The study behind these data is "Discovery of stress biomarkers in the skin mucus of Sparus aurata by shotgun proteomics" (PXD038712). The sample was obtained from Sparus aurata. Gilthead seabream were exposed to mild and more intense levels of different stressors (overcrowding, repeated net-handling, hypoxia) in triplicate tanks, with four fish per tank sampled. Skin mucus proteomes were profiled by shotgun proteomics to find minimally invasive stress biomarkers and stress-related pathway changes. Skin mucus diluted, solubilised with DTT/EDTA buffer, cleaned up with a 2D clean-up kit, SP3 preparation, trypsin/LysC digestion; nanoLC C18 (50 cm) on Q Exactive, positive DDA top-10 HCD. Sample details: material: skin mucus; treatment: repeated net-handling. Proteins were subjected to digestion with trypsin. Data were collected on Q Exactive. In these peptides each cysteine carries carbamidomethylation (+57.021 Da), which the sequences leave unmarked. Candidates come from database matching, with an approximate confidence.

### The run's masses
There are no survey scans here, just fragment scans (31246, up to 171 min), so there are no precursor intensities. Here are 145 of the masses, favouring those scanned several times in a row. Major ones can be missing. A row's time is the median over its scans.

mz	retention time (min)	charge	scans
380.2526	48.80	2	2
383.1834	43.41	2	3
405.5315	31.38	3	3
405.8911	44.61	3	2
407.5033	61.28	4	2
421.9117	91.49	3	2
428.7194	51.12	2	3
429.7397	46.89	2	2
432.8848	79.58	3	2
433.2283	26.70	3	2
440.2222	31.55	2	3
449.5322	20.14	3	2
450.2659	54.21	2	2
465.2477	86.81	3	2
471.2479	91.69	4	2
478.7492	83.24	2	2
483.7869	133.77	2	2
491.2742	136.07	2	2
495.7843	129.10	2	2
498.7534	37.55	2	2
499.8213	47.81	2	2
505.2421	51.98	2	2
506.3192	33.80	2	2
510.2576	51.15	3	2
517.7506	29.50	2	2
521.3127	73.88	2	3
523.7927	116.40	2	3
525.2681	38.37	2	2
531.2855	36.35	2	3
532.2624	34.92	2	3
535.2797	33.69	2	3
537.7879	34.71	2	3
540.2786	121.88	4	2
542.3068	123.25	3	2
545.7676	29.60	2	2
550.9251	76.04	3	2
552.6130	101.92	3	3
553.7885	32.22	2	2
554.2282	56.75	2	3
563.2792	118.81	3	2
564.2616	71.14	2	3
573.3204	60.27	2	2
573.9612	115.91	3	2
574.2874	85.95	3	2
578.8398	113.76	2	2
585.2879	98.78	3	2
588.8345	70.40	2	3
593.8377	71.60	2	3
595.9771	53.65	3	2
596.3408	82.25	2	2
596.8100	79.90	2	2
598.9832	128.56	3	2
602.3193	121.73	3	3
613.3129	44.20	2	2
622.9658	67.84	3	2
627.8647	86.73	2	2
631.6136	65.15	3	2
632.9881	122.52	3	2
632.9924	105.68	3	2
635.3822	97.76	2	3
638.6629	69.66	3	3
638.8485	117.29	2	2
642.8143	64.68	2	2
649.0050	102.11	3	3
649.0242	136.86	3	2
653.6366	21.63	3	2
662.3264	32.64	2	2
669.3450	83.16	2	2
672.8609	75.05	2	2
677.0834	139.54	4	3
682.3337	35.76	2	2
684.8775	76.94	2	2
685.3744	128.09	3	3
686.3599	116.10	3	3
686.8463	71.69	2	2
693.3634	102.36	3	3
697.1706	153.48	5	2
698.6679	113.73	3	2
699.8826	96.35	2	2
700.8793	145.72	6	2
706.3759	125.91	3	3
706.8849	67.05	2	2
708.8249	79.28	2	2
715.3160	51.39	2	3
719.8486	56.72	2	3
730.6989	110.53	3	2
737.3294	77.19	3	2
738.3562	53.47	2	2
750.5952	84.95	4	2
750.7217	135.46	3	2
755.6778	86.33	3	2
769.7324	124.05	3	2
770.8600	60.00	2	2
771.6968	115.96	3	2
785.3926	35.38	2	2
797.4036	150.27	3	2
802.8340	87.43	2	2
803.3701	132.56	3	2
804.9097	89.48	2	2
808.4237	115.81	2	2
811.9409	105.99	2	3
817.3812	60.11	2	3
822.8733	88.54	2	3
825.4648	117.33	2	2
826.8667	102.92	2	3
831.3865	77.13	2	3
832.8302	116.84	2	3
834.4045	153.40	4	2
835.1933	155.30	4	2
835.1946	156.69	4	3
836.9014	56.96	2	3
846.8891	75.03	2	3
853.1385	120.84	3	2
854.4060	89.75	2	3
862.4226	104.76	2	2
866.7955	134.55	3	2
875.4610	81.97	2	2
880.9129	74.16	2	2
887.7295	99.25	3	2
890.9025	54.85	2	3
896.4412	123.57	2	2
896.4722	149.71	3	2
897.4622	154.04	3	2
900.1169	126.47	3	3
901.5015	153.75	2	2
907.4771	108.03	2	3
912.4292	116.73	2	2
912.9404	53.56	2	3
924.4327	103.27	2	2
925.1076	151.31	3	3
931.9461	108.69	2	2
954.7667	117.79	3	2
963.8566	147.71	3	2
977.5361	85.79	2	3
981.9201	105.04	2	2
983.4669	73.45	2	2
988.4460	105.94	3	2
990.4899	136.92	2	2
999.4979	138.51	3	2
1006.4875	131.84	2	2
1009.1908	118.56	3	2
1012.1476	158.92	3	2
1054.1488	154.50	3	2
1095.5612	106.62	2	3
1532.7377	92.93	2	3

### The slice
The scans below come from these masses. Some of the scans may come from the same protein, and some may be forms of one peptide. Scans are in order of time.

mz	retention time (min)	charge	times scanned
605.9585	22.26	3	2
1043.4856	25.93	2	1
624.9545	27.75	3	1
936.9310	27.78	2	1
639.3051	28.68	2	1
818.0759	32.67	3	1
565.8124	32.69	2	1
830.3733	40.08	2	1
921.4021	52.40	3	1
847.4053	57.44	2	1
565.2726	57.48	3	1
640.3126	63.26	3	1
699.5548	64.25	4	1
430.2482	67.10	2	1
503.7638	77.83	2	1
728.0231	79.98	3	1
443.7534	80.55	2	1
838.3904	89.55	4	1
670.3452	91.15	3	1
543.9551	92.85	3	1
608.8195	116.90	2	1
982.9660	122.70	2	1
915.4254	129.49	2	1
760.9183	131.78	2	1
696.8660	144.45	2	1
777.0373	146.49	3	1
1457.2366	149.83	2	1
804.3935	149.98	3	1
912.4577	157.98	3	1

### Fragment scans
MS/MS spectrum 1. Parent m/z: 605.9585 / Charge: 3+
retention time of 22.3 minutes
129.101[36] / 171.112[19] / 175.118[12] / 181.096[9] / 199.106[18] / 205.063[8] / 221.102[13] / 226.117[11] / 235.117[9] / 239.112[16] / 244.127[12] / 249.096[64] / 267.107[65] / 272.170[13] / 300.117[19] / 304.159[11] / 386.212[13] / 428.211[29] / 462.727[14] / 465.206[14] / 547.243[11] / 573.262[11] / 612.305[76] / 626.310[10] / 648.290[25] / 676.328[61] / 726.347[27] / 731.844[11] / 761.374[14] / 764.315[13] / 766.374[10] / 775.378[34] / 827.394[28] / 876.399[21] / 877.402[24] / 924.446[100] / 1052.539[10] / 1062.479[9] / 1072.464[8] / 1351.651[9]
Annotated peaks:
* 175.118 = y1
* 272.170 = y2
* 386.212 = y3
* 612.305 = y5
* 726.347 = y6
* 827.394 = y7
* 924.446 = y8
* 462.727 = y8(2+)
* 1052.539 = y9
* 1351.651 = y12
* 676.328 = y12(2+)
* 775.378 = y14(2+)
* 267.107 = b2
* 465.206 = b4
* 764.315 = b7
* 766.374 = y14-H2O(2+)
* 249.096 = b2-H2O
* 239.112 = a2
* 171.112 = internal PT-CO
* 181.096 = internal PT-H2O
* 199.106 = internal PT
* 235.117 = internal HP
* 244.127 = internal DK
* 300.117 = internal PSD
* 428.211 = internal PSDK
* 626.310 = internal PTPSDK
Rank 1: [+42.0106]-SHPTPSDKPTNPENPR
Conf.: almost certain, 99%
Protein: Peptidyl-prolyl cis-trans isomerase D (PPID, A0A671VPQ7)
Likely also present: M[+15.9949]GQDLTNEER, charge 2, m/z 604.76; its peaks: b2 205.063, y2 304.159, y4 547.243, y5 648.290, y6 761.374, y7 876.399

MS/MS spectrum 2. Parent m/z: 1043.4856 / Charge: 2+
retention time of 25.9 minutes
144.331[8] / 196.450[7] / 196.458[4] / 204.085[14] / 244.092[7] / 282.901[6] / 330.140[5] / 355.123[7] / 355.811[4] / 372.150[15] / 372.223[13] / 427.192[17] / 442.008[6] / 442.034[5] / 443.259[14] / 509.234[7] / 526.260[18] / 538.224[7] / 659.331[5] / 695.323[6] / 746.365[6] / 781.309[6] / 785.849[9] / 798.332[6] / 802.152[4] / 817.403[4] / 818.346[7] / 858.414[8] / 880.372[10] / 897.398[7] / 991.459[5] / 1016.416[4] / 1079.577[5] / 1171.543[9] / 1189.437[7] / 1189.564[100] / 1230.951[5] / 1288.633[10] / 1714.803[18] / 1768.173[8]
Annotated peaks:
* 372.223 = y3
* 443.259 = y4
* 659.331 = y6
* 746.365 = y7
* 817.403 = y8
* 991.459 = y10
* 1189.564 = y12
* 1288.633 = y13
* 1714.803 = y17
* 244.092 = b2
* 372.150 = b3
* 798.332 = b7
* 897.398 = b8
* 1171.543 = y12-H2O
* 355.123 = b3-NH3
* 538.224 = b5-H2O
* 781.309 = b7-NH3
* 880.372 = b8-NH3
* 330.140 = internal SNQ
* 427.192 = internal QPSN
* 526.260 = internal PSNQV
Rank 1: NEQPSNQVPTSSASSEAPQK
Conf.: almost certain, 99%
Protein: Proteoglycan 4-like (LOC115566136, A0A671XEP0)

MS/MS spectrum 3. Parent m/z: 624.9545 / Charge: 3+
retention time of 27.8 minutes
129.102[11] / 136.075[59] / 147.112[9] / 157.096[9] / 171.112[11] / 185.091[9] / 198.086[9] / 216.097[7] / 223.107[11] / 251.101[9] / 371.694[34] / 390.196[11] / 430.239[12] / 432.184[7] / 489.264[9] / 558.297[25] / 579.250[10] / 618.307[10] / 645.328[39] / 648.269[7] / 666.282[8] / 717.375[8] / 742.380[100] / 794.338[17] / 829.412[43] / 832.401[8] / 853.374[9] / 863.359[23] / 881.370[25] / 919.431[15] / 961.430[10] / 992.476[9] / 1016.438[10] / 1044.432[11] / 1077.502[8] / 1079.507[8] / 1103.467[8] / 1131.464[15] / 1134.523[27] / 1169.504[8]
Annotated peaks:
* 430.239 = y4
* 558.297 = y6
* 645.328 = y7
* 742.380 = y8
* 371.694 = y8(2+)
* 829.412 = y9
* 992.476 = y10
* 1079.507 = y11
* 579.250 = b5
* 666.282 = b6
* 794.338 = b7
* 881.370 = b8
* 1044.432 = b9
* 1131.464 = b10
* 648.269 = b6-H2O
* 863.359 = b8-H2O
* 432.184 = b8-H2O(2+)
* 853.374 = a8
* 1016.438 = a9
* 1103.467 = a10
* 157.096 = internal SP-CO
* 185.091 = internal SP
* 198.086 = internal SQ-H2O
* 216.097 = internal SQ
* 223.107 = internal YS-CO
* 251.101 = internal YS
* 136.075 = imm Y
Rank 1: GRDYSSQSYSPSGAGPTR
Conf.: almost certain, 99%
Protein: Keratin, type II cytoskeletal 8 (LOC115577207, A0A671WU88) (or a close relative)

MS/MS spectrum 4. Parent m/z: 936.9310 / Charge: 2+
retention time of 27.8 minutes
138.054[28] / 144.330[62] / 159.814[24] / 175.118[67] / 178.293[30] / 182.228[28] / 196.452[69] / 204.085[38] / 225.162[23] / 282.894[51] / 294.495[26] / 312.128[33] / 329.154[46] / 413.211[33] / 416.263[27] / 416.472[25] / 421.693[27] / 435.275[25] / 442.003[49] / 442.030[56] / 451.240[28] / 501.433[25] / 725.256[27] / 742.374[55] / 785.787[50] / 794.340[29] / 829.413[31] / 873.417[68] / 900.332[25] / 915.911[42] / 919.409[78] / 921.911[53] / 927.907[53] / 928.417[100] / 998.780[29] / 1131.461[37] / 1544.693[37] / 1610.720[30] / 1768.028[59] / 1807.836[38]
Same neutral mass as scan 3, at another charge and at about the same time. The peaks in common include scan 3's b7, b10, y8 and y9.
Annotated peaks:
* 175.118 = y1
* 742.374 = y8
* 829.413 = y9
* 1544.693 = y15
* 329.154 = b3
* 794.340 = b7
* 1131.461 = b10
* 413.211 = y4-NH3
* 312.128 = b3-NH3
* 927.907 = precursor-H2O(2+)
* 928.417 = precursor-NH3(2+)
Rank 1: GRDYSSQSYSPSGAGPTR
Conf.: highly likely, 90%
Protein: Keratin, type II cytoskeletal 8 (LOC115577207, A0A671WU88) (or a close relative)

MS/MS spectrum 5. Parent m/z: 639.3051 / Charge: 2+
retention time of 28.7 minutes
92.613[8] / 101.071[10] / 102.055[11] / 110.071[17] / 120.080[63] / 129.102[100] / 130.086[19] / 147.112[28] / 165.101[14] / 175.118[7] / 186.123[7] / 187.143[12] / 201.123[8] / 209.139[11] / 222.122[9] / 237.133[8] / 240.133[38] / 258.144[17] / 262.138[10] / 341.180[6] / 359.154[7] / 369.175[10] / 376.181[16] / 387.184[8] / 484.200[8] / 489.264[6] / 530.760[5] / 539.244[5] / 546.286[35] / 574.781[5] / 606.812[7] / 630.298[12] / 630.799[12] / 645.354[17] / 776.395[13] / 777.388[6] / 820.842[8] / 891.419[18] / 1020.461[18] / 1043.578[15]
Annotated peaks:
* 147.112 = y1
* 262.138 = y2
* 376.181 = y3
* 489.264 = y4
* 546.286 = y5
* 645.354 = y6
* 776.395 = y7
* 891.419 = y8
* 1020.461 = y9
* 574.781 = y10(2+)
* 258.144 = b2
* 387.184 = b3
* 129.102 = y1-H2O
* 130.086 = y1-NH3
* 359.154 = y3-NH3
* 240.133 = b2-H2O
* 369.175 = b3-H2O
* 484.200 = b4-H2O
* 102.055 = a1
* 630.298 = precursor-H2O(2+)
* 630.799 = precursor-H2O(2+) isotope
Rank 1: EKEDMVGLNDK
Conf.: almost certain, 99%
Protein: Keratin, type II cytoskeletal 8 (LOC115577207, A0A671WU88) (or a close relative)

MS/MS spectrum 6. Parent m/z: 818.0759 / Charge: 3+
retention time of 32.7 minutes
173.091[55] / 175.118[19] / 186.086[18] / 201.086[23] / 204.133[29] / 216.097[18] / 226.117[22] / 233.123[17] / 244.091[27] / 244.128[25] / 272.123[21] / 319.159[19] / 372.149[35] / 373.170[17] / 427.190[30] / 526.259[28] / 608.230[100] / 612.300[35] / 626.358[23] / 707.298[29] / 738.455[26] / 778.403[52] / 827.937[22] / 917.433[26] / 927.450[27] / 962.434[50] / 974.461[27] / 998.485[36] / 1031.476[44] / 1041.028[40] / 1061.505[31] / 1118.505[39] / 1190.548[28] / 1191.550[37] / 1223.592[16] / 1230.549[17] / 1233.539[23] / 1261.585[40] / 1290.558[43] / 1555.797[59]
Compared with scan 2, the neutral mass is about 366.25 Da heavier. The peaks in common include scan 2's b2 and b3. Shifted by that mass: scan 2's y3 to 738.455 (y6 here), y12 to 1555.797 (y15 here).
Annotated peaks:
* 175.118 = y1
* 738.455 = y6
* 1555.797 = y15
* 778.403 = y15(2+)
* 827.937 = y16(2+)
* 1041.028 = y20(2+)
* 244.091 = b2
* 372.149 = b3
* 216.097 = a2
* 373.170 = internal PTSS
* 427.190 = internal QPSN
* 526.259 = internal PSNQV
Rank 1: NEQPSNQVPTSSASSEAPQKPIR
Conf.: highly likely, 90%
Protein: Proteoglycan 4-like (LOC115566136, A0A671XEP0)
Likely also present: GTGQGDSGGPLVCEDGK, charge 2, m/z 817.36; its peaks: y2 204.133, y3 319.159, y5 608.230, y6 707.298, y8 917.433, y9 974.461, y10 1031.476, y11 1118.505, y12 1233.539, y13 1290.558

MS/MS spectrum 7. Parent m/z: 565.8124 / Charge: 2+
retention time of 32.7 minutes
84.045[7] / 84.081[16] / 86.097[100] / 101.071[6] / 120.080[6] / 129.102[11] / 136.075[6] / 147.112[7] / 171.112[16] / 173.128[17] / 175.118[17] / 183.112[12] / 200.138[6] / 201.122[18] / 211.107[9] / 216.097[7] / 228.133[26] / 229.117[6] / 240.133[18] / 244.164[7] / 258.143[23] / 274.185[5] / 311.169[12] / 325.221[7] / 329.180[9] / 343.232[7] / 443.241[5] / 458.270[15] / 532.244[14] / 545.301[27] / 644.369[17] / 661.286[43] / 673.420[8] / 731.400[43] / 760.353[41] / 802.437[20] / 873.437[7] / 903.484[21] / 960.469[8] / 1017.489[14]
Annotated peaks:
* 175.118 = y1
* 274.185 = y2
* 458.270 = y4
* 545.301 = y5
* 644.369 = y6
* 731.400 = y7
* 802.437 = y8
* 903.484 = y9
* 228.133 = b2
* 329.180 = b3
* 443.241 = y9-H2O(2+)
* 211.107 = b2-NH3
* 311.169 = b3-H2O
* 200.138 = a2
* 216.097 = internal NT
* 86.097 = imm L/I
Rank 1: LNTASVSPSVR
Conf.: almost certain, 99%
Protein: Proteoglycan 4-like (LOC115566136, A0A671XEP0)
Likely also present: LGSLVENNER, charge 2, m/z 565.79; its peaks: b2 171.112, b3 258.143, y4 532.244, y5 661.286, y6 760.353, y7 873.437, y8 960.469, y9 1017.489

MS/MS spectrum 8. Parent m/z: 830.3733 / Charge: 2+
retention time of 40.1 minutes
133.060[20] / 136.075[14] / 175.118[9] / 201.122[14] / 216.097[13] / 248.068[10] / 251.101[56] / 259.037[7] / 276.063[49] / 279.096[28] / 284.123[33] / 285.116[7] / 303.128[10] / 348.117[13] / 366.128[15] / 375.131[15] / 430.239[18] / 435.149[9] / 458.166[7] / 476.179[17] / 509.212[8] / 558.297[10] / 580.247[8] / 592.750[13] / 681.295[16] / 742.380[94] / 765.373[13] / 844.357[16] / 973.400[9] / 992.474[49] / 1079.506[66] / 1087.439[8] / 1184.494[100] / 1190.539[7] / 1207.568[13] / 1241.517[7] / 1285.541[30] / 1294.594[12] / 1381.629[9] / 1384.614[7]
Compared with scan 3, the neutral mass is about 213.11 Da lighter. The peaks in common include scan 3's y4, y6, y8, y10 and y11.
Annotated peaks:
* 175.118 = y1
* 430.239 = y4
* 558.297 = y6
* 742.380 = y8
* 992.474 = y10
* 1079.506 = y11
* 1207.568 = y12
* 1294.594 = y13
* 1381.629 = y14
* 279.096 = b2
* 366.128 = b3
* 1190.539 = y12-NH3
* 348.117 = b3-H2O
* 435.149 = b4-H2O
* 251.101 = a2
* 216.097 = internal SQ
* 285.116 = internal SSQ-H2O
* 303.128 = internal SSQ
* 136.075 = imm Y
Rank 1: DYSSQSYSPSGAGPTR
Conf.: highly likely, 90%
Protein: Keratin, type II cytoskeletal 8 (LOC115577207, A0A671WU88) (or a close relative)
Likely also present: DCVTPNEYTASCSR, charge 2, m/z 830.33; its peaks: b2 276.063, b3 375.131, b4 476.179, y4 509.212, y5 580.247, y6 681.295, y7 844.357, y8 973.400, y9 1087.439, y10 1184.494, y11 1285.541, y12 1384.614

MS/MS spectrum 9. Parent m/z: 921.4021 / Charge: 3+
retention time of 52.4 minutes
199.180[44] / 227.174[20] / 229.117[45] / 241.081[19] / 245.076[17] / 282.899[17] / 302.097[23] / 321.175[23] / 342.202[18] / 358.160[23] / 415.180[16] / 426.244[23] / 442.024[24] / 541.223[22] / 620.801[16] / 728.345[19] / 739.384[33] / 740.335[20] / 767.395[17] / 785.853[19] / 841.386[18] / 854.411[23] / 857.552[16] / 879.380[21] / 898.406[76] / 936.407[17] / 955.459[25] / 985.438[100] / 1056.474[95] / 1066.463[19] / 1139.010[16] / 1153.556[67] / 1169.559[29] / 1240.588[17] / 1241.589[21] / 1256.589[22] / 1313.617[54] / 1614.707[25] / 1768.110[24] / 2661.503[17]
Annotated peaks:
* 426.244 = y4
* 739.384 = y7
* 854.411 = y8
* 955.459 = y9
* 1153.556 = y11
* 1240.588 = y12
* 620.801 = y12(2+)
* 879.380 = y17(2+)
* 936.407 = y18(2+)
* 229.117 = b2
* 358.160 = b3
* 728.345 = b6
* 415.180 = internal ESPT
* 1241.589 = y12 isotope
Rank 1: LDEEQLYNGESDESPTTDGQQHAAK
Conf.: highly likely, 90%
Protein: Proteoglycan 4-like (LOC115566136, A0A671XEP0)
Likely also present: LLDGEGSLASGTGSSTSSSK, charge 2, m/z 920.94; its peaks: b2 227.174, y3 321.175, b3 342.202, y9 841.386, y10 898.406, y11 985.438, y12 1056.474, y13 1169.559, y14 1256.589, y15 1313.617, y18 1614.707

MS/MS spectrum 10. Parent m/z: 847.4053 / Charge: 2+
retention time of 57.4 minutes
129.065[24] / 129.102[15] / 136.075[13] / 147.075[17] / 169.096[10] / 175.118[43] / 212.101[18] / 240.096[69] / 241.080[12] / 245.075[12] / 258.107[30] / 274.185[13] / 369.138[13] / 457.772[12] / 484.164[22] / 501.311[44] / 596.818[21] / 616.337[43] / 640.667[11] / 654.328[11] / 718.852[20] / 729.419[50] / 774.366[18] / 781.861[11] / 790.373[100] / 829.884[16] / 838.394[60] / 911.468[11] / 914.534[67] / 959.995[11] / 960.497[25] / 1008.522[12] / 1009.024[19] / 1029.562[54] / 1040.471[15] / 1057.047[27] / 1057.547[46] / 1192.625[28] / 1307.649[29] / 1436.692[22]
Annotated peaks:
* 175.118 = y1
* 274.185 = y2
* 501.311 = y4
* 616.337 = y5
* 729.419 = y6
* 914.534 = y8
* 457.772 = y8(2+)
* 1029.562 = y9
* 1192.625 = y10
* 596.818 = y10(2+)
* 1307.649 = y11
* 654.328 = y11(2+)
* 1436.692 = y12
* 718.852 = y12(2+)
* 258.107 = b2
* 774.366 = y13-NH3(2+)
* 240.096 = b2-H2O
* 241.080 = b2-NH3
* 369.138 = b3-H2O
* 484.164 = b4-H2O
* 838.394 = precursor-H2O(2+)
* 245.075 = internal ED
* 136.075 = imm Y
Rank 1: EQEDYDGKIDNIVR
Conf.: almost certain, 99%
Protein: Keratin, type II cytoskeletal 8 (LOC115577207, A0A671WU88) (or a close relative)

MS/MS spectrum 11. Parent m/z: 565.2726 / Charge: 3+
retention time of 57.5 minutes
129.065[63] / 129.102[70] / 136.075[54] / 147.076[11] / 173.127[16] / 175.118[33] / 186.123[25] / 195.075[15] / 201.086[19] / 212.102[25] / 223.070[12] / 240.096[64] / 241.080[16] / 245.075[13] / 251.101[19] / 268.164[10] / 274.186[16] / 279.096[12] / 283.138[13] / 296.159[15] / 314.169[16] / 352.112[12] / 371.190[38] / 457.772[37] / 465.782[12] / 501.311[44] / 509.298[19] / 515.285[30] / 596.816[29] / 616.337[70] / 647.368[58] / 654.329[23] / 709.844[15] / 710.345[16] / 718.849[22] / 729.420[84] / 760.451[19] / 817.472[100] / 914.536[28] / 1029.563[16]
Same neutral mass as scan 10, in a different charge state and at about the same time. Shared peaks include that scan's y5, y6, y8, y8(2+), y9, y10(2+), y11(2+) and y12(2+).
Annotated peaks:
* 175.118 = y1
* 274.186 = y2
* 501.311 = y4
* 616.337 = y5
* 729.420 = y6
* 914.536 = y8
* 457.772 = y8(2+)
* 1029.563 = y9
* 515.285 = y9(2+)
* 596.816 = y10(2+)
* 654.329 = y11(2+)
* 718.849 = y12(2+)
* 709.844 = y12-H2O(2+)
* 240.096 = b2-H2O
* 241.080 = b2-NH3
* 186.123 = internal GK
* 245.075 = internal ED
* 251.101 = internal DY-CO
* 279.096 = internal DY
* 136.075 = imm Y
* 710.345 = y12-H2O(2+) isotope
Rank 1: EQEDYDGKIDNIVR
Conf.: almost certain, 99%
Protein: Keratin, type II cytoskeletal 8 (LOC115577207, A0A671WU88) (or a close relative)

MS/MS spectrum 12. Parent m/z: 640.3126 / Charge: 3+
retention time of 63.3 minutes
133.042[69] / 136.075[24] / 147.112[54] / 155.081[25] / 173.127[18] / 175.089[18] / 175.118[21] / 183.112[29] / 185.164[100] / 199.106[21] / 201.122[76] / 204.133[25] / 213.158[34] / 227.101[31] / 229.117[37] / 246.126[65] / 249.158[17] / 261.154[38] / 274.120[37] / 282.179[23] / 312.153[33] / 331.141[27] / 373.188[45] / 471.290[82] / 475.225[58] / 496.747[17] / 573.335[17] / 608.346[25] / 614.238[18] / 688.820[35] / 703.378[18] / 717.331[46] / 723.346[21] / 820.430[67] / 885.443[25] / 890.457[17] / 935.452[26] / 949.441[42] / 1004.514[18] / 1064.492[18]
Annotated peaks:
* 147.112 = y1
* 261.154 = y2
* 471.290 = y4
* 608.346 = y5
* 820.430 = y7
* 935.452 = y8
* 1064.492 = y9
* 688.820 = y12(2+)
* 717.331 = y13(2+)
* 213.158 = b2
* 373.188 = b3
* 185.164 = a2
* 155.081 = internal GP
* 246.126 = internal LC-CO
* 274.120 = internal LC
* 331.141 = internal CLG
* 133.042 = imm C(cam)
Rank 1: VLCLGPSQEDPDHPINK
Conf.: highly likely, 90%
Protein: Protein-lysine N-trimethyltransferase SMYD5 (SMYD5, A0A671WVI6)

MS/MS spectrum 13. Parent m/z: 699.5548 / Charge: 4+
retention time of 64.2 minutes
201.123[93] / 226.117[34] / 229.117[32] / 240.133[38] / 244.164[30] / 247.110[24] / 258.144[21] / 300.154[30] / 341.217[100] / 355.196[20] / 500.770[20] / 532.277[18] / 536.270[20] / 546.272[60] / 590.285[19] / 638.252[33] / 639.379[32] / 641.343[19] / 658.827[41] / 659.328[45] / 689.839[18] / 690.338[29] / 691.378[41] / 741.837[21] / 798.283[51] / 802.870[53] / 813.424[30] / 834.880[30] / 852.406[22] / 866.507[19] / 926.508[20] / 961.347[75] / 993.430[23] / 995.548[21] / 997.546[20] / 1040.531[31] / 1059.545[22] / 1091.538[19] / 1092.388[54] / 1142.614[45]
Annotated peaks:
* 638.252 = y5
* 798.283 = y6
* 961.347 = y7
* 1092.388 = y8
* 1091.538 = b9
* 546.272 = b9(2+)
* 658.827 = b11(2+)
* 802.870 = b13(2+)
* 852.406 = b14(2+)
* 659.328 = b11(2+) isotope
Rank 1: VRPELHQACPQCQVMYCSSECR
Conf.: highly likely, 90%
Protein: Protein-lysine N-trimethyltransferase SMYD5 (SMYD5, A0A671WVI6)

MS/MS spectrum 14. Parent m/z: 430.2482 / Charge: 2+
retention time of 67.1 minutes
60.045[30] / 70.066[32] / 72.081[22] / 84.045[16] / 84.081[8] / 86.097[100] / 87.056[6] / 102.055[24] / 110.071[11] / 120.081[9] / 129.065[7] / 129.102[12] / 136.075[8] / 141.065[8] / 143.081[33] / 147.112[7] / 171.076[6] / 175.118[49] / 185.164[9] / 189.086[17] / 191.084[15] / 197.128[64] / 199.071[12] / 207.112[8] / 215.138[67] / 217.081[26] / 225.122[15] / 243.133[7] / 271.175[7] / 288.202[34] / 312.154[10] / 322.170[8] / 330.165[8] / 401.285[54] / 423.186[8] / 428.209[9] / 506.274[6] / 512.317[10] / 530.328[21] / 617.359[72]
Annotated peaks:
* 175.118 = y1
* 288.202 = y2
* 401.285 = y3
* 530.328 = y4
* 617.359 = y5
* 243.133 = b2
* 330.165 = b3
* 271.175 = y2-NH3
* 512.317 = y4-H2O
* 225.122 = b2-H2O
* 312.154 = b3-H2O
* 102.055 = a1
* 215.138 = a2
* 189.086 = internal SE-CO
* 199.071 = internal SE-H2O
* 217.081 = internal SE
* 60.045 = imm S
* 84.045 = imm E-H2O
* 86.097 = imm L/I
Rank 1: ELSELLR
Conf.: almost certain, 99%
Protein: Protein S100-G-like (LOC115566665, A0A671W8K6)

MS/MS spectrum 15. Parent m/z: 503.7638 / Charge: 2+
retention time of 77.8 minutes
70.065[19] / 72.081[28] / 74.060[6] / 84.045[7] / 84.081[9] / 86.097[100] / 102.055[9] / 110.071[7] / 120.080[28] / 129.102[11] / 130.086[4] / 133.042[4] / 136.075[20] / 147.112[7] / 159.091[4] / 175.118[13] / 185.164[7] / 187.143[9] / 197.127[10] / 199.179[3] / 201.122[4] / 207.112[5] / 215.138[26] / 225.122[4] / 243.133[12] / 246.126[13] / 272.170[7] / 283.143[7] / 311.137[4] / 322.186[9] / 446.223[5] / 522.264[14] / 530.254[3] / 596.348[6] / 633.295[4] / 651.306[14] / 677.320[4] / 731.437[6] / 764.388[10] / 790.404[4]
Annotated peaks:
* 175.118 = y1
* 322.186 = y2
* 522.264 = y4
* 651.306 = y5
* 764.388 = y6
* 243.133 = b2
* 633.295 = y5-H2O
* 225.122 = b2-H2O
* 102.055 = a1
* 215.138 = a2
* 84.045 = imm E-H2O
* 86.097 = imm L/I
* 120.080 = imm F
Rank 1: ELLEAEFR
Conf.: almost certain, 99%
Protein: Exocyst complex component 7 (EXOC7, A0A671XPM6)

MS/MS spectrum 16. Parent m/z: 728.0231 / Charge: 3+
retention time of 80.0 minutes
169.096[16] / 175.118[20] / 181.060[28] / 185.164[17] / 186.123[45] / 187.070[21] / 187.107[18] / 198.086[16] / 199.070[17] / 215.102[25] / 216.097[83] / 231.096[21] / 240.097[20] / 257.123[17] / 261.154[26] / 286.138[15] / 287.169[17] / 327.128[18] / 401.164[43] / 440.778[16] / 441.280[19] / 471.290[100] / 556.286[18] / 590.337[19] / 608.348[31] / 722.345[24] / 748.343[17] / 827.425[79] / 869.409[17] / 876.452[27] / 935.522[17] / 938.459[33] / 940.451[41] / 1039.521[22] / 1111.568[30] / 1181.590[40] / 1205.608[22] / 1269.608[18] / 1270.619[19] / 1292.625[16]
Annotated peaks:
* 261.154 = y2
* 471.290 = y4
* 608.348 = y5
* 935.522 = y8
* 1181.590 = y10
* 216.097 = b2
* 1292.625 = y11-NH3
* 198.086 = b2-H2O
* 199.070 = b2-NH3
* 327.128 = b3-NH3
* 722.345 = precursor-NH3(3+)
* 257.123 = internal QGA
Rank 1: SQQGASSNLQDMDVIHPLNK
Conf.: highly likely, 90%
Protein: Proteoglycan 4-like (LOC115566136, A0A671XEP0)

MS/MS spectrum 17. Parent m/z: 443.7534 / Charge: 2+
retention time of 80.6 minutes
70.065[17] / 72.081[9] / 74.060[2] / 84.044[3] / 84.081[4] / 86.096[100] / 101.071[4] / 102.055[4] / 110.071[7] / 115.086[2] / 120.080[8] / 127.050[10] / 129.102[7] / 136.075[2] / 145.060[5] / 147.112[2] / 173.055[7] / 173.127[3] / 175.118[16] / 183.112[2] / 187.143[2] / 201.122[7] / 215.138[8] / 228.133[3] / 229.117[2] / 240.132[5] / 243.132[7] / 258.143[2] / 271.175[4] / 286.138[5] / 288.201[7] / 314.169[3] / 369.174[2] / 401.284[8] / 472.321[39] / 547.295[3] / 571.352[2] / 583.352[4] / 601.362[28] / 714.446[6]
Annotated peaks:
* 175.118 = y1
* 288.201 = y2
* 401.284 = y3
* 472.321 = y4
* 601.362 = y5
* 714.446 = y6
* 173.055 = b2
* 286.138 = b3
* 271.175 = y2-NH3
* 583.352 = y5-H2O
* 145.060 = a2
* 258.143 = a3
* 201.122 = internal DL-CO
* 215.138 = internal LE-CO
* 229.117 = internal DL
* 243.132 = internal LE
* 314.169 = internal LEA
* 84.044 = imm E-H2O
* 86.096 = imm L/I
* 102.055 = imm E
Rank 1: GDLEALIR
Conf.: almost certain, 99%
Protein: Keratin, type II cytoskeletal 8 (LOC115577207, A0A671WU88) (or a close relative)

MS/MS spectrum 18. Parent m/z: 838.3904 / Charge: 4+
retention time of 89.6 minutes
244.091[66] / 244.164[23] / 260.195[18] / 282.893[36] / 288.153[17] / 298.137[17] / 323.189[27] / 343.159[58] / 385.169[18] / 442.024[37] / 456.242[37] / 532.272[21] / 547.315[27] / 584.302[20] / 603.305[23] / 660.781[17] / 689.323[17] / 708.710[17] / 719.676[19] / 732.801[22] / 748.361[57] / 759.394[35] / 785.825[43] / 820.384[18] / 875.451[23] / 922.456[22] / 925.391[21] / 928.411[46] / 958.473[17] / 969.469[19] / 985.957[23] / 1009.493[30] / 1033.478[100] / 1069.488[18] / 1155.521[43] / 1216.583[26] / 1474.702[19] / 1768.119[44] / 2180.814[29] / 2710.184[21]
Annotated peaks:
* 547.315 = y6
* 759.394 = y8
* 922.456 = y9
* 1009.493 = y10
* 820.384 = y15(2+)
* 928.411 = y17(2+)
* 1033.478 = y19(2+)
* 689.323 = y19(3+)
* 288.153 = b3
* 456.242 = b5
* 584.302 = b6
* 969.469 = b10
* 1155.521 = y11-NH3
* 244.091 = internal AGD
Rank 1: SISPAQGEQAAGDAPITDGWSHYSYPDSAGGKK via the M+2 peak
Conf.: highly likely, 90%
Protein: Poly(A)-specific ribonuclease PARN (PARN, A0A671TQS3)

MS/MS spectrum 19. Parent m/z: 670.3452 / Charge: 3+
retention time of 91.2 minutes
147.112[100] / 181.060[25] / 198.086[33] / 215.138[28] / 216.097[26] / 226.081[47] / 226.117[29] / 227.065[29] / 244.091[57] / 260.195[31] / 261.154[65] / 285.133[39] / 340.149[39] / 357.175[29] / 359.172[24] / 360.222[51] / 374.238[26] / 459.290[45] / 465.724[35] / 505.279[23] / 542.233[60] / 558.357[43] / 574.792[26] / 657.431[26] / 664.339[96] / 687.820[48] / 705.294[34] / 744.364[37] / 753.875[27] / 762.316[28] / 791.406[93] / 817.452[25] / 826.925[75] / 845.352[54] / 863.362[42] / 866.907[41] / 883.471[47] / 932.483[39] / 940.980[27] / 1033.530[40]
Annotated peaks:
* 147.112 = y1
* 260.195 = y2
* 374.238 = y3
* 505.279 = y4
* 791.406 = y13(2+)
* 826.925 = y14(2+)
* 883.471 = y15(2+)
* 940.980 = y16(2+)
* 244.091 = b2
* 357.175 = b3
* 226.081 = b2-H2O
* 227.065 = b2-NH3
* 340.149 = b3-NH3
* 687.820 = b12-NH3(2+)
* 744.364 = b13-NH3(2+)
* 866.907 = b15-NH3(2+)
* 216.097 = a2
* 664.339 = precursor-H2O(3+)
* 359.172 = internal LMN
Rank 1: QDLAGQIRDHQELMNLK
Conf.: almost certain, 99%
Protein: Keratin, type II cytoskeletal 8 (LOC115577207, A0A671WU88) (or a close relative)

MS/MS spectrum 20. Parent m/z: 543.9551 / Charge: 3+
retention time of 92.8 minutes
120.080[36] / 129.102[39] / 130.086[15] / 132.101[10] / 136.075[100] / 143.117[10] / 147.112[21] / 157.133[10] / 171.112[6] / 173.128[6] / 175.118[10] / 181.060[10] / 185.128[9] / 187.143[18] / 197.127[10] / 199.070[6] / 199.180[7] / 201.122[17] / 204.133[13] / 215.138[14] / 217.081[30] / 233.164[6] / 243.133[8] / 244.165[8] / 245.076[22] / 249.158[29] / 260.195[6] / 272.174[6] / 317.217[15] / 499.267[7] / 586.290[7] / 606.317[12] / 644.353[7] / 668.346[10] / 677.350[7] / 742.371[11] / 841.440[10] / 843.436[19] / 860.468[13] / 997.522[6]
Annotated peaks:
* 147.112 = y1
* 260.195 = y2
* 317.217 = y3
* 860.468 = y8
* 997.522 = y9
* 499.267 = y9(2+)
* 677.350 = y12(2+)
* 742.371 = b13(2+)
* 129.102 = y1-H2O
* 130.086 = y1-NH3
* 843.436 = y8-NH3
* 668.346 = y12-H2O(2+)
* 249.158 = a2
* 143.117 = internal GL-CO
* 157.133 = internal AL-CO
* 171.112 = internal GL
* 185.128 = internal AL
* 215.138 = internal LE-CO
* 243.133 = internal LE
* 136.075 = imm Y
Rank 1: YLENLHTEALEGLK
Conf.: highly likely, 90%
Protein: Proteoglycan 4-like (LOC115566136, A0A671XEP0)

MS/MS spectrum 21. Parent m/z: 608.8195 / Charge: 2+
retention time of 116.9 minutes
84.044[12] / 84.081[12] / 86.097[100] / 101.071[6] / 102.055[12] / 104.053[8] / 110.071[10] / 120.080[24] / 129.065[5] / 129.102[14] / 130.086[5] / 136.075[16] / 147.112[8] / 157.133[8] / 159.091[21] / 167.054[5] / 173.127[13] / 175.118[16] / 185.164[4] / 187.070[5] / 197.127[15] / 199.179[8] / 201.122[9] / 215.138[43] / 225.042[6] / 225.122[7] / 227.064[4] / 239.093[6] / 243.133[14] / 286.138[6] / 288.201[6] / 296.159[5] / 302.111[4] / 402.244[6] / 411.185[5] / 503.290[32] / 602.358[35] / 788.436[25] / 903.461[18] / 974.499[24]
Annotated peaks:
* 175.118 = y1
* 288.201 = y2
* 402.244 = y3
* 503.290 = y4
* 602.358 = y5
* 788.436 = y6
* 903.461 = y7
* 974.499 = y8
* 243.133 = b2
* 225.122 = b2-H2O
* 296.159 = b3-H2O
* 411.185 = b4-H2O
* 102.055 = a1
* 215.138 = a2
* 173.127 = internal VT-CO
* 187.070 = internal AD
* 201.122 = internal VT
* 302.111 = internal DW
* 84.044 = imm E-H2O
* 86.097 = imm L/I
* 159.091 = imm W
Rank 1: ELADWVTNLR
Conf.: almost certain, 99%
Protein: Ferritin (fth1a, A0A671TR55)

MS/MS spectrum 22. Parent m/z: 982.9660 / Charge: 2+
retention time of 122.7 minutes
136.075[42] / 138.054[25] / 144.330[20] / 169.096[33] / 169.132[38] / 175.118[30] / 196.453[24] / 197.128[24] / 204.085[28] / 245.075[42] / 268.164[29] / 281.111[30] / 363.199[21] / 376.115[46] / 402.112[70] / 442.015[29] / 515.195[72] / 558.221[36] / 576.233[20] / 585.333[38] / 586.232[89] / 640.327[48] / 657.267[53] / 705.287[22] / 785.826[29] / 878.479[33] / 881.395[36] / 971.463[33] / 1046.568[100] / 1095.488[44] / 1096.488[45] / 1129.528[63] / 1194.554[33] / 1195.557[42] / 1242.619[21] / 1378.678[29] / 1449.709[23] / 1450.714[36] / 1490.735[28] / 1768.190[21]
Annotated peaks:
* 175.118 = y1
* 971.463 = y9
* 1129.528 = y11
* 1242.619 = y12
* 1490.735 = y14
* 376.115 = b3
* 576.233 = b5
* 558.221 = b5-H2O
* 705.287 = b6-H2O
* 136.075 = imm Y
Rank 1: [+42.0106]-SMDVTFLGTGSAYPSPHR
Conf.: highly likely, 90%
Protein: ElaC ribonuclease Z 1 (ELAC1, A0A671UD49)

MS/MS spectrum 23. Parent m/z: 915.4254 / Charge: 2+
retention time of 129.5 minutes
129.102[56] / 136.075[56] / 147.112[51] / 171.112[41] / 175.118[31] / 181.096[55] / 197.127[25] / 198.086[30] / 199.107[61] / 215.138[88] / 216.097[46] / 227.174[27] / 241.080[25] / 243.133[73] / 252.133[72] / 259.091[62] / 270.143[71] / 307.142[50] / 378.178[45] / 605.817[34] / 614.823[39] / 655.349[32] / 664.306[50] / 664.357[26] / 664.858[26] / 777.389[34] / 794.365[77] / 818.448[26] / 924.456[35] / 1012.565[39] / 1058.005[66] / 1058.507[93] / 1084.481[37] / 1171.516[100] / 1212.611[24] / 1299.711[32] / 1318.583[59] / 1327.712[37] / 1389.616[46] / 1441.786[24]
Annotated peaks:
* 147.112 = y1
* 307.142 = y2
* 378.178 = y3
* 664.306 = y6
* 777.389 = y7
* 924.456 = y8
* 1084.481 = y9
* 1171.516 = y10
* 1318.583 = y11
* 1389.616 = y12
* 794.365 = y14(2+)
* 243.133 = b2
* 129.102 = y1-H2O
* 215.138 = a2
* 252.133 = internal PTA-H2O
* 270.143 = internal PTA
Rank 1: LEPTAFSCFLNTAACK
Conf.: highly likely, 90%
Protein: Peptidyl-prolyl cis-trans isomerase D (PPID, A0A671VPQ7)

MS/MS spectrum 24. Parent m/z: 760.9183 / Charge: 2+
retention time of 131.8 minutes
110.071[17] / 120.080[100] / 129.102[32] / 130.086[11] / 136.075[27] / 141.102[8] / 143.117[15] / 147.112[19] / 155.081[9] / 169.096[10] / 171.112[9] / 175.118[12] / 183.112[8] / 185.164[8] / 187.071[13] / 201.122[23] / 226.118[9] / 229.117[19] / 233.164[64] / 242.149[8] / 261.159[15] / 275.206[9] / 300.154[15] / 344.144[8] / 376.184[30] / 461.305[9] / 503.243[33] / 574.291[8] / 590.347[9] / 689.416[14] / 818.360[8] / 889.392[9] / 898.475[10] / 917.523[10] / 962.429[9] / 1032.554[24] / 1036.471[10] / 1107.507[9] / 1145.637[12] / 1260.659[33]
Annotated peaks:
* 147.112 = y1
* 275.206 = y2
* 461.305 = y4
* 590.347 = y5
* 689.416 = y6
* 917.523 = y8
* 1032.554 = y9
* 1145.637 = y10
* 1260.659 = y11
* 261.159 = b2
* 376.184 = b3
* 129.102 = y1-H2O
* 130.086 = y1-NH3
* 233.164 = a2
* 201.122 = internal LD-CO
* 229.117 = internal LD
* 344.144 = internal DLD
* 120.080 = imm F
Rank 1: FLDLDDIVESVKK
Conf.: highly likely, 90%
Protein: Keratin, type II cytoskeletal 8 (LOC115577207, A0A671WU88) (or a close relative)

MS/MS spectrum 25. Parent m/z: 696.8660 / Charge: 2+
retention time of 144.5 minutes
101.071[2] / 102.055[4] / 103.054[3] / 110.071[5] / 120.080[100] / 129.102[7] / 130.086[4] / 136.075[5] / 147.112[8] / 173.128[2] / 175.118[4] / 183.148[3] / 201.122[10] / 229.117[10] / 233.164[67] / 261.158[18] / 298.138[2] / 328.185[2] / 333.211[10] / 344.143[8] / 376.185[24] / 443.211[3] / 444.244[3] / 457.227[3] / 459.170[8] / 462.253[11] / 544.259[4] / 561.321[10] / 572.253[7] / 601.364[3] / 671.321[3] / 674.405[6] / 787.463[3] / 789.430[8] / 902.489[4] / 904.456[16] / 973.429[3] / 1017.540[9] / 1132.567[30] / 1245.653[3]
Compared with scan 24, this peptide measures about 128.10 Da lighter. The peaks in common include scan 24's b2, b3 and y1. Shifted by that mass: that scan's y5 to 462.253 (y4 here), y6 to 561.321 (y5 here), y8 to 789.430 (y7 here), y9 to 904.456 (y8 here), y10 to 1017.540 (y9 here).
Annotated peaks:
* 147.112 = y1
* 333.211 = y3
* 462.253 = y4
* 561.321 = y5
* 674.405 = y6
* 789.430 = y7
* 904.456 = y8
* 1017.540 = y9
* 1132.567 = y10
* 1245.653 = y11
* 261.158 = b2
* 376.185 = b3
* 129.102 = y1-H2O
* 130.086 = y1-NH3
* 444.244 = y4-H2O
* 233.164 = a2
* 201.122 = internal LD-CO
* 229.117 = internal LD
* 328.185 = internal DIV
* 344.143 = internal DLD
* 443.211 = internal DDIV
* 457.227 = internal LDLD
* 459.170 = internal DLDD
* 102.055 = imm E
* 120.080 = imm F
Rank 1: FLDLDDIVESVK
Conf.: almost certain, 99%
Protein: Keratin, type II cytoskeletal 8 (LOC115577207, A0A671WU88) (or a close relative)

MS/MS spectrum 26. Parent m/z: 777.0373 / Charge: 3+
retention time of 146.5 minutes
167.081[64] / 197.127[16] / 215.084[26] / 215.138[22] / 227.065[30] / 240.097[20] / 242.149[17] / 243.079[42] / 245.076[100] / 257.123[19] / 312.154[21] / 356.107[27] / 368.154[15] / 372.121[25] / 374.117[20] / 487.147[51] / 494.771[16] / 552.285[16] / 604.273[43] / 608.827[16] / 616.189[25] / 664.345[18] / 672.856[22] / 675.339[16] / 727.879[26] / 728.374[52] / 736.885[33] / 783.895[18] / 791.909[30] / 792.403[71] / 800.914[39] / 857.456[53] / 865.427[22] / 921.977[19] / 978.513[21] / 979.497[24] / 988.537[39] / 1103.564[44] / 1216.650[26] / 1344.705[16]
Annotated peaks:
* 675.339 = y5
* 988.537 = y8
* 494.771 = y8(2+)
* 1103.564 = y9
* 552.285 = y9(2+)
* 1216.650 = y10
* 608.827 = y10(2+)
* 1344.705 = y11
* 672.856 = y11(2+)
* 736.885 = y12(2+)
* 800.914 = y13(2+)
* 857.456 = y14(2+)
* 921.977 = y15(2+)
* 979.497 = y16(2+)
* 243.079 = b2
* 372.121 = b3
* 487.147 = b4
* 616.189 = b5
* 664.345 = y11-NH3(2+)
* 727.879 = y12-H2O(2+)
* 728.374 = y12-NH3(2+)
* 791.909 = y13-H2O(2+)
* 792.403 = y13-NH3(2+)
* 215.084 = a2
* 227.065 = internal ED-H2O
* 242.149 = internal LQ
* 245.076 = internal ED
* 257.123 = internal QQ
* 356.107 = internal EDE-H2O
* 374.117 = internal EDE
Rank 1: [-17.0265]-QMEDELQQQIDSLLRDQEK
Conf.: almost certain, 99%
Protein: Keratin, type II cytoskeletal 8 (LOC115577207, A0A671WU88) (or a close relative)

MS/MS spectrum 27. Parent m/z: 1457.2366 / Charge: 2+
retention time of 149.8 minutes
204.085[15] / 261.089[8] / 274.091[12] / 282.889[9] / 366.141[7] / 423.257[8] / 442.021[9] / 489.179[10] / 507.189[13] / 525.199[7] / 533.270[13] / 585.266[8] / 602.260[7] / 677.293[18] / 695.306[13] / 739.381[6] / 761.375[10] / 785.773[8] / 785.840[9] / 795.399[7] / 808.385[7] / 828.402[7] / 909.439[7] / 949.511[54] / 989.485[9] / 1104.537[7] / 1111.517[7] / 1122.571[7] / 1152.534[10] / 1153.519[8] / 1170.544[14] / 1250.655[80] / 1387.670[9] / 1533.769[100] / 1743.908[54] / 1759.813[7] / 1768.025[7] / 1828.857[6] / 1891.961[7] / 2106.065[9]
Annotated peaks:
* 423.257 = y3
* 739.381 = y6
* 949.511 = y8
* 1250.655 = y11
* 1533.769 = y14
* 1743.908 = y16
* 2106.065 = y19
* 261.089 = b2
* 525.199 = b4
* 695.306 = b6
* 808.385 = b7
* 909.439 = b8
* 1170.544 = b10
* 507.189 = b4-H2O
* 677.293 = b6-H2O
* 1152.534 = b10-H2O
* 1153.519 = b10-NH3
* 585.266 = internal PGEPGF
Rank 1: EMYTLGITNFPIPGEPGFPLNAMYIK
Conf.: highly likely, 90%
Protein: Actin-related protein 2/3 complex subunit 3 (ARPC3, A0A671XAU3)

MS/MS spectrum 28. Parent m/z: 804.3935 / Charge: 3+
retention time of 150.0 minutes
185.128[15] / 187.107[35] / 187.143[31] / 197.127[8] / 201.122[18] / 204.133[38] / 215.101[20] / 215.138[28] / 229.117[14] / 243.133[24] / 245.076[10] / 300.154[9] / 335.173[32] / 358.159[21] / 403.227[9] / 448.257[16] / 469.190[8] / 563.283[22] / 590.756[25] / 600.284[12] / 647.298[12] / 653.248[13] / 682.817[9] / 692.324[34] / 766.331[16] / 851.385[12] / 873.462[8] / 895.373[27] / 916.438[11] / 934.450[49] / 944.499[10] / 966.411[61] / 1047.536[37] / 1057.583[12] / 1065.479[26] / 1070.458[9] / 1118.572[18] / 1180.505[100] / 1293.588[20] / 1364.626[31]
Annotated peaks:
* 204.133 = y2
* 335.173 = y3
* 448.257 = y4
* 563.283 = y5
* 692.324 = y6
* 934.450 = y8
* 1047.536 = y9
* 1118.572 = y10
* 215.101 = b2
* 653.248 = b6
* 766.331 = b7
* 895.373 = b8
* 966.411 = b9
* 1065.479 = b10
* 1180.505 = b11
* 590.756 = b11(2+)
* 1293.588 = b12
* 647.298 = b12(2+)
* 1364.626 = b13
* 682.817 = b13(2+)
* 916.438 = y8-H2O
* 187.107 = a2
* 185.128 = internal LA
* 201.122 = internal DL-CO
* 215.138 = internal LE-CO
* 229.117 = internal DL
* 243.133 = internal LE
* 245.076 = internal DE
* 300.154 = internal EAV
* 358.159 = internal LED
Rank 1: DVDEGHLEAVDLALELEDLMGK
Conf.: almost certain, 99%
Protein: Keratin, type II cytoskeletal 8 (LOC115577207, A0A671WU88) (or a close relative)

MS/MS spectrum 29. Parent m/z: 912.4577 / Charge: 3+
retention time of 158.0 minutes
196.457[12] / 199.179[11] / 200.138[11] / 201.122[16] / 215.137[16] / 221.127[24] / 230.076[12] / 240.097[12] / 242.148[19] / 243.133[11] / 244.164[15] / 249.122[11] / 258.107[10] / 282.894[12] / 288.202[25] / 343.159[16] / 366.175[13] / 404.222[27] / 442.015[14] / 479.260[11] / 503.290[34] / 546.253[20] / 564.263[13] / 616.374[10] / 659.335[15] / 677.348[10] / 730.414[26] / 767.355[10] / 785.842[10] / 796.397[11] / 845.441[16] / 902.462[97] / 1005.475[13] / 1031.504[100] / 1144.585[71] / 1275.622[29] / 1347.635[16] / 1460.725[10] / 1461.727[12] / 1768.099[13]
Annotated peaks:
* 404.222 = y4
* 503.290 = y5
* 616.374 = y6
* 730.414 = y7
* 845.441 = y8
* 902.462 = y9
* 1031.504 = y10
* 1144.585 = y11
* 1275.622 = y12
* 249.122 = b2
* 564.263 = b5
* 677.348 = b6
* 1005.475 = b9
* 1347.635 = b12
* 1460.725 = b13
* 546.253 = b5-H2O
* 659.335 = b6-H2O
* 221.127 = a2
* 201.122 = internal SL
* 215.137 = internal LE-CO
* 230.076 = internal DN
* 240.097 = internal QE-H2O
* 242.148 = internal IQ
* 243.133 = internal LE
* 258.107 = internal QE
* 343.159 = internal LDN
* 1461.727 = b13 isotope
Rank 1: TFDSLIQEALDNLMLEGDNIVSAAR
Conf.: almost certain, 99%
Protein: Exocyst complex component 7 (EXOC7, A0A671XPM6)

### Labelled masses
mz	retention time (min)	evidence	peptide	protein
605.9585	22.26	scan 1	[+42.0106]-SHPTPSDKPTNPENPR	PPID
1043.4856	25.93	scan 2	NEQPSNQVPTSSASSEAPQK	Proteoglycan 4-like (A0A671XEP0)
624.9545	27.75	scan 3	GRDYSSQSYSPSGAGPTR	Keratin, type II cytoskeletal 8 (A0A671WU88) (or a close relative)
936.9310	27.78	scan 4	GRDYSSQSYSPSGAGPTR	Keratin, type II cytoskeletal 8 (A0A671WU88) (or a close relative)
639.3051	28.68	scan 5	EKEDMVGLNDK	Keratin, type II cytoskeletal 8 (A0A671WU88) (or a close relative)
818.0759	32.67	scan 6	NEQPSNQVPTSSASSEAPQKPIR	Proteoglycan 4-like (A0A671XEP0)
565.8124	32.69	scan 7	LNTASVSPSVR	Proteoglycan 4-like (A0A671XEP0)
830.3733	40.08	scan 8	DYSSQSYSPSGAGPTR	Keratin, type II cytoskeletal 8 (A0A671WU88) (or a close relative)
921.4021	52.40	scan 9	LDEEQLYNGESDESPTTDGQQHAAK	Proteoglycan 4-like (A0A671XEP0)
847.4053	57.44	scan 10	EQEDYDGKIDNIVR	Keratin, type II cytoskeletal 8 (A0A671WU88) (or a close relative)
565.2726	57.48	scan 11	EQEDYDGKIDNIVR	Keratin, type II cytoskeletal 8 (A0A671WU88) (or a close relative)
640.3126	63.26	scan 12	VLCLGPSQEDPDHPINK	SMYD5
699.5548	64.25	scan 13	VRPELHQACPQCQVMYCSSECR	SMYD5
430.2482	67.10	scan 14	ELSELLR	Protein S100-G-like (A0A671W8K6)
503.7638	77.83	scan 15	ELLEAEFR	EXOC7
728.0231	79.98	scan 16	SQQGASSNLQDMDVIHPLNK	Proteoglycan 4-like (A0A671XEP0)
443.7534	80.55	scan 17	GDLEALIR	Keratin, type II cytoskeletal 8 (A0A671WU88) (or a close relative)
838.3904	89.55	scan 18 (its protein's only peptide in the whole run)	SISPAQGEQAAGDAPITDGWSHYSYPDSAGGKK via the M+2 peak	PARN (rests on one peptide)
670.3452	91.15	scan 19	QDLAGQIRDHQELMNLK	Keratin, type II cytoskeletal 8 (A0A671WU88) (or a close relative)
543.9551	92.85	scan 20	YLENLHTEALEGLK	Proteoglycan 4-like (A0A671XEP0)
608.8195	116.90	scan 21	ELADWVTNLR	fth1a
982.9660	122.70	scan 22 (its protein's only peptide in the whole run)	[+42.0106]-SMDVTFLGTGSAYPSPHR	ELAC1 (rests on one peptide)
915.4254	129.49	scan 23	LEPTAFSCFLNTAACK	PPID
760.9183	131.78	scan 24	FLDLDDIVESVKK	Keratin, type II cytoskeletal 8 (A0A671WU88) (or a close relative)
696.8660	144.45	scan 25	FLDLDDIVESVK	Keratin, type II cytoskeletal 8 (A0A671WU88) (or a close relative)
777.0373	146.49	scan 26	[-17.0265]-QMEDELQQQIDSLLRDQEK	Keratin, type II cytoskeletal 8 (A0A671WU88) (or a close relative)
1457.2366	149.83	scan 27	EMYTLGITNFPIPGEPGFPLNAMYIK	ARPC3
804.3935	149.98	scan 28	DVDEGHLEAVDLALELEDLMGK	Keratin, type II cytoskeletal 8 (A0A671WU88) (or a close relative)
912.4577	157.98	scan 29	TFDSLIQEALDNLMLEGDNIVSAAR	EXOC7

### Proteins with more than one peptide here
- Scans 1 and 23: 2 peptides of Peptidyl-prolyl cis-trans isomerase D (PPID, A0A671VPQ7). These scans cover residues 2-17 and 268-283 of its 372 residues.
- Scans 2, 6, 7, 9, 16 and 20: 6 peptides of Proteoglycan 4-like (LOC115566136, A0A671XEP0). These scans cover residues 128-141, 253-297, 723-733 and 1495-1517 of its 1717 residues.
- Scans 3, 4, 5, 8, 10, 11, 17, 19, 24, 25, 26 and 28: 10 peptides of Keratin, type II cytoskeletal 8 (LOC115577207, A0A671WU88). These scans cover residues 4-21, 37-47, 74-106, 145-166, 199-211, 265-272 and 311-327 of its 434 residues.
- Scans 12 and 13: 2 peptides of Protein-lysine N-trimethyltransferase SMYD5 (SMYD5, A0A671WVI6). These scans cover residues 102-123 and 133-149 of its 417 residues.
- Scans 15 and 29: 2 peptides of Exocyst complex component 7 (EXOC7, A0A671XPM6). These scans cover residues 148-155 and 366-390 of its 715 residues.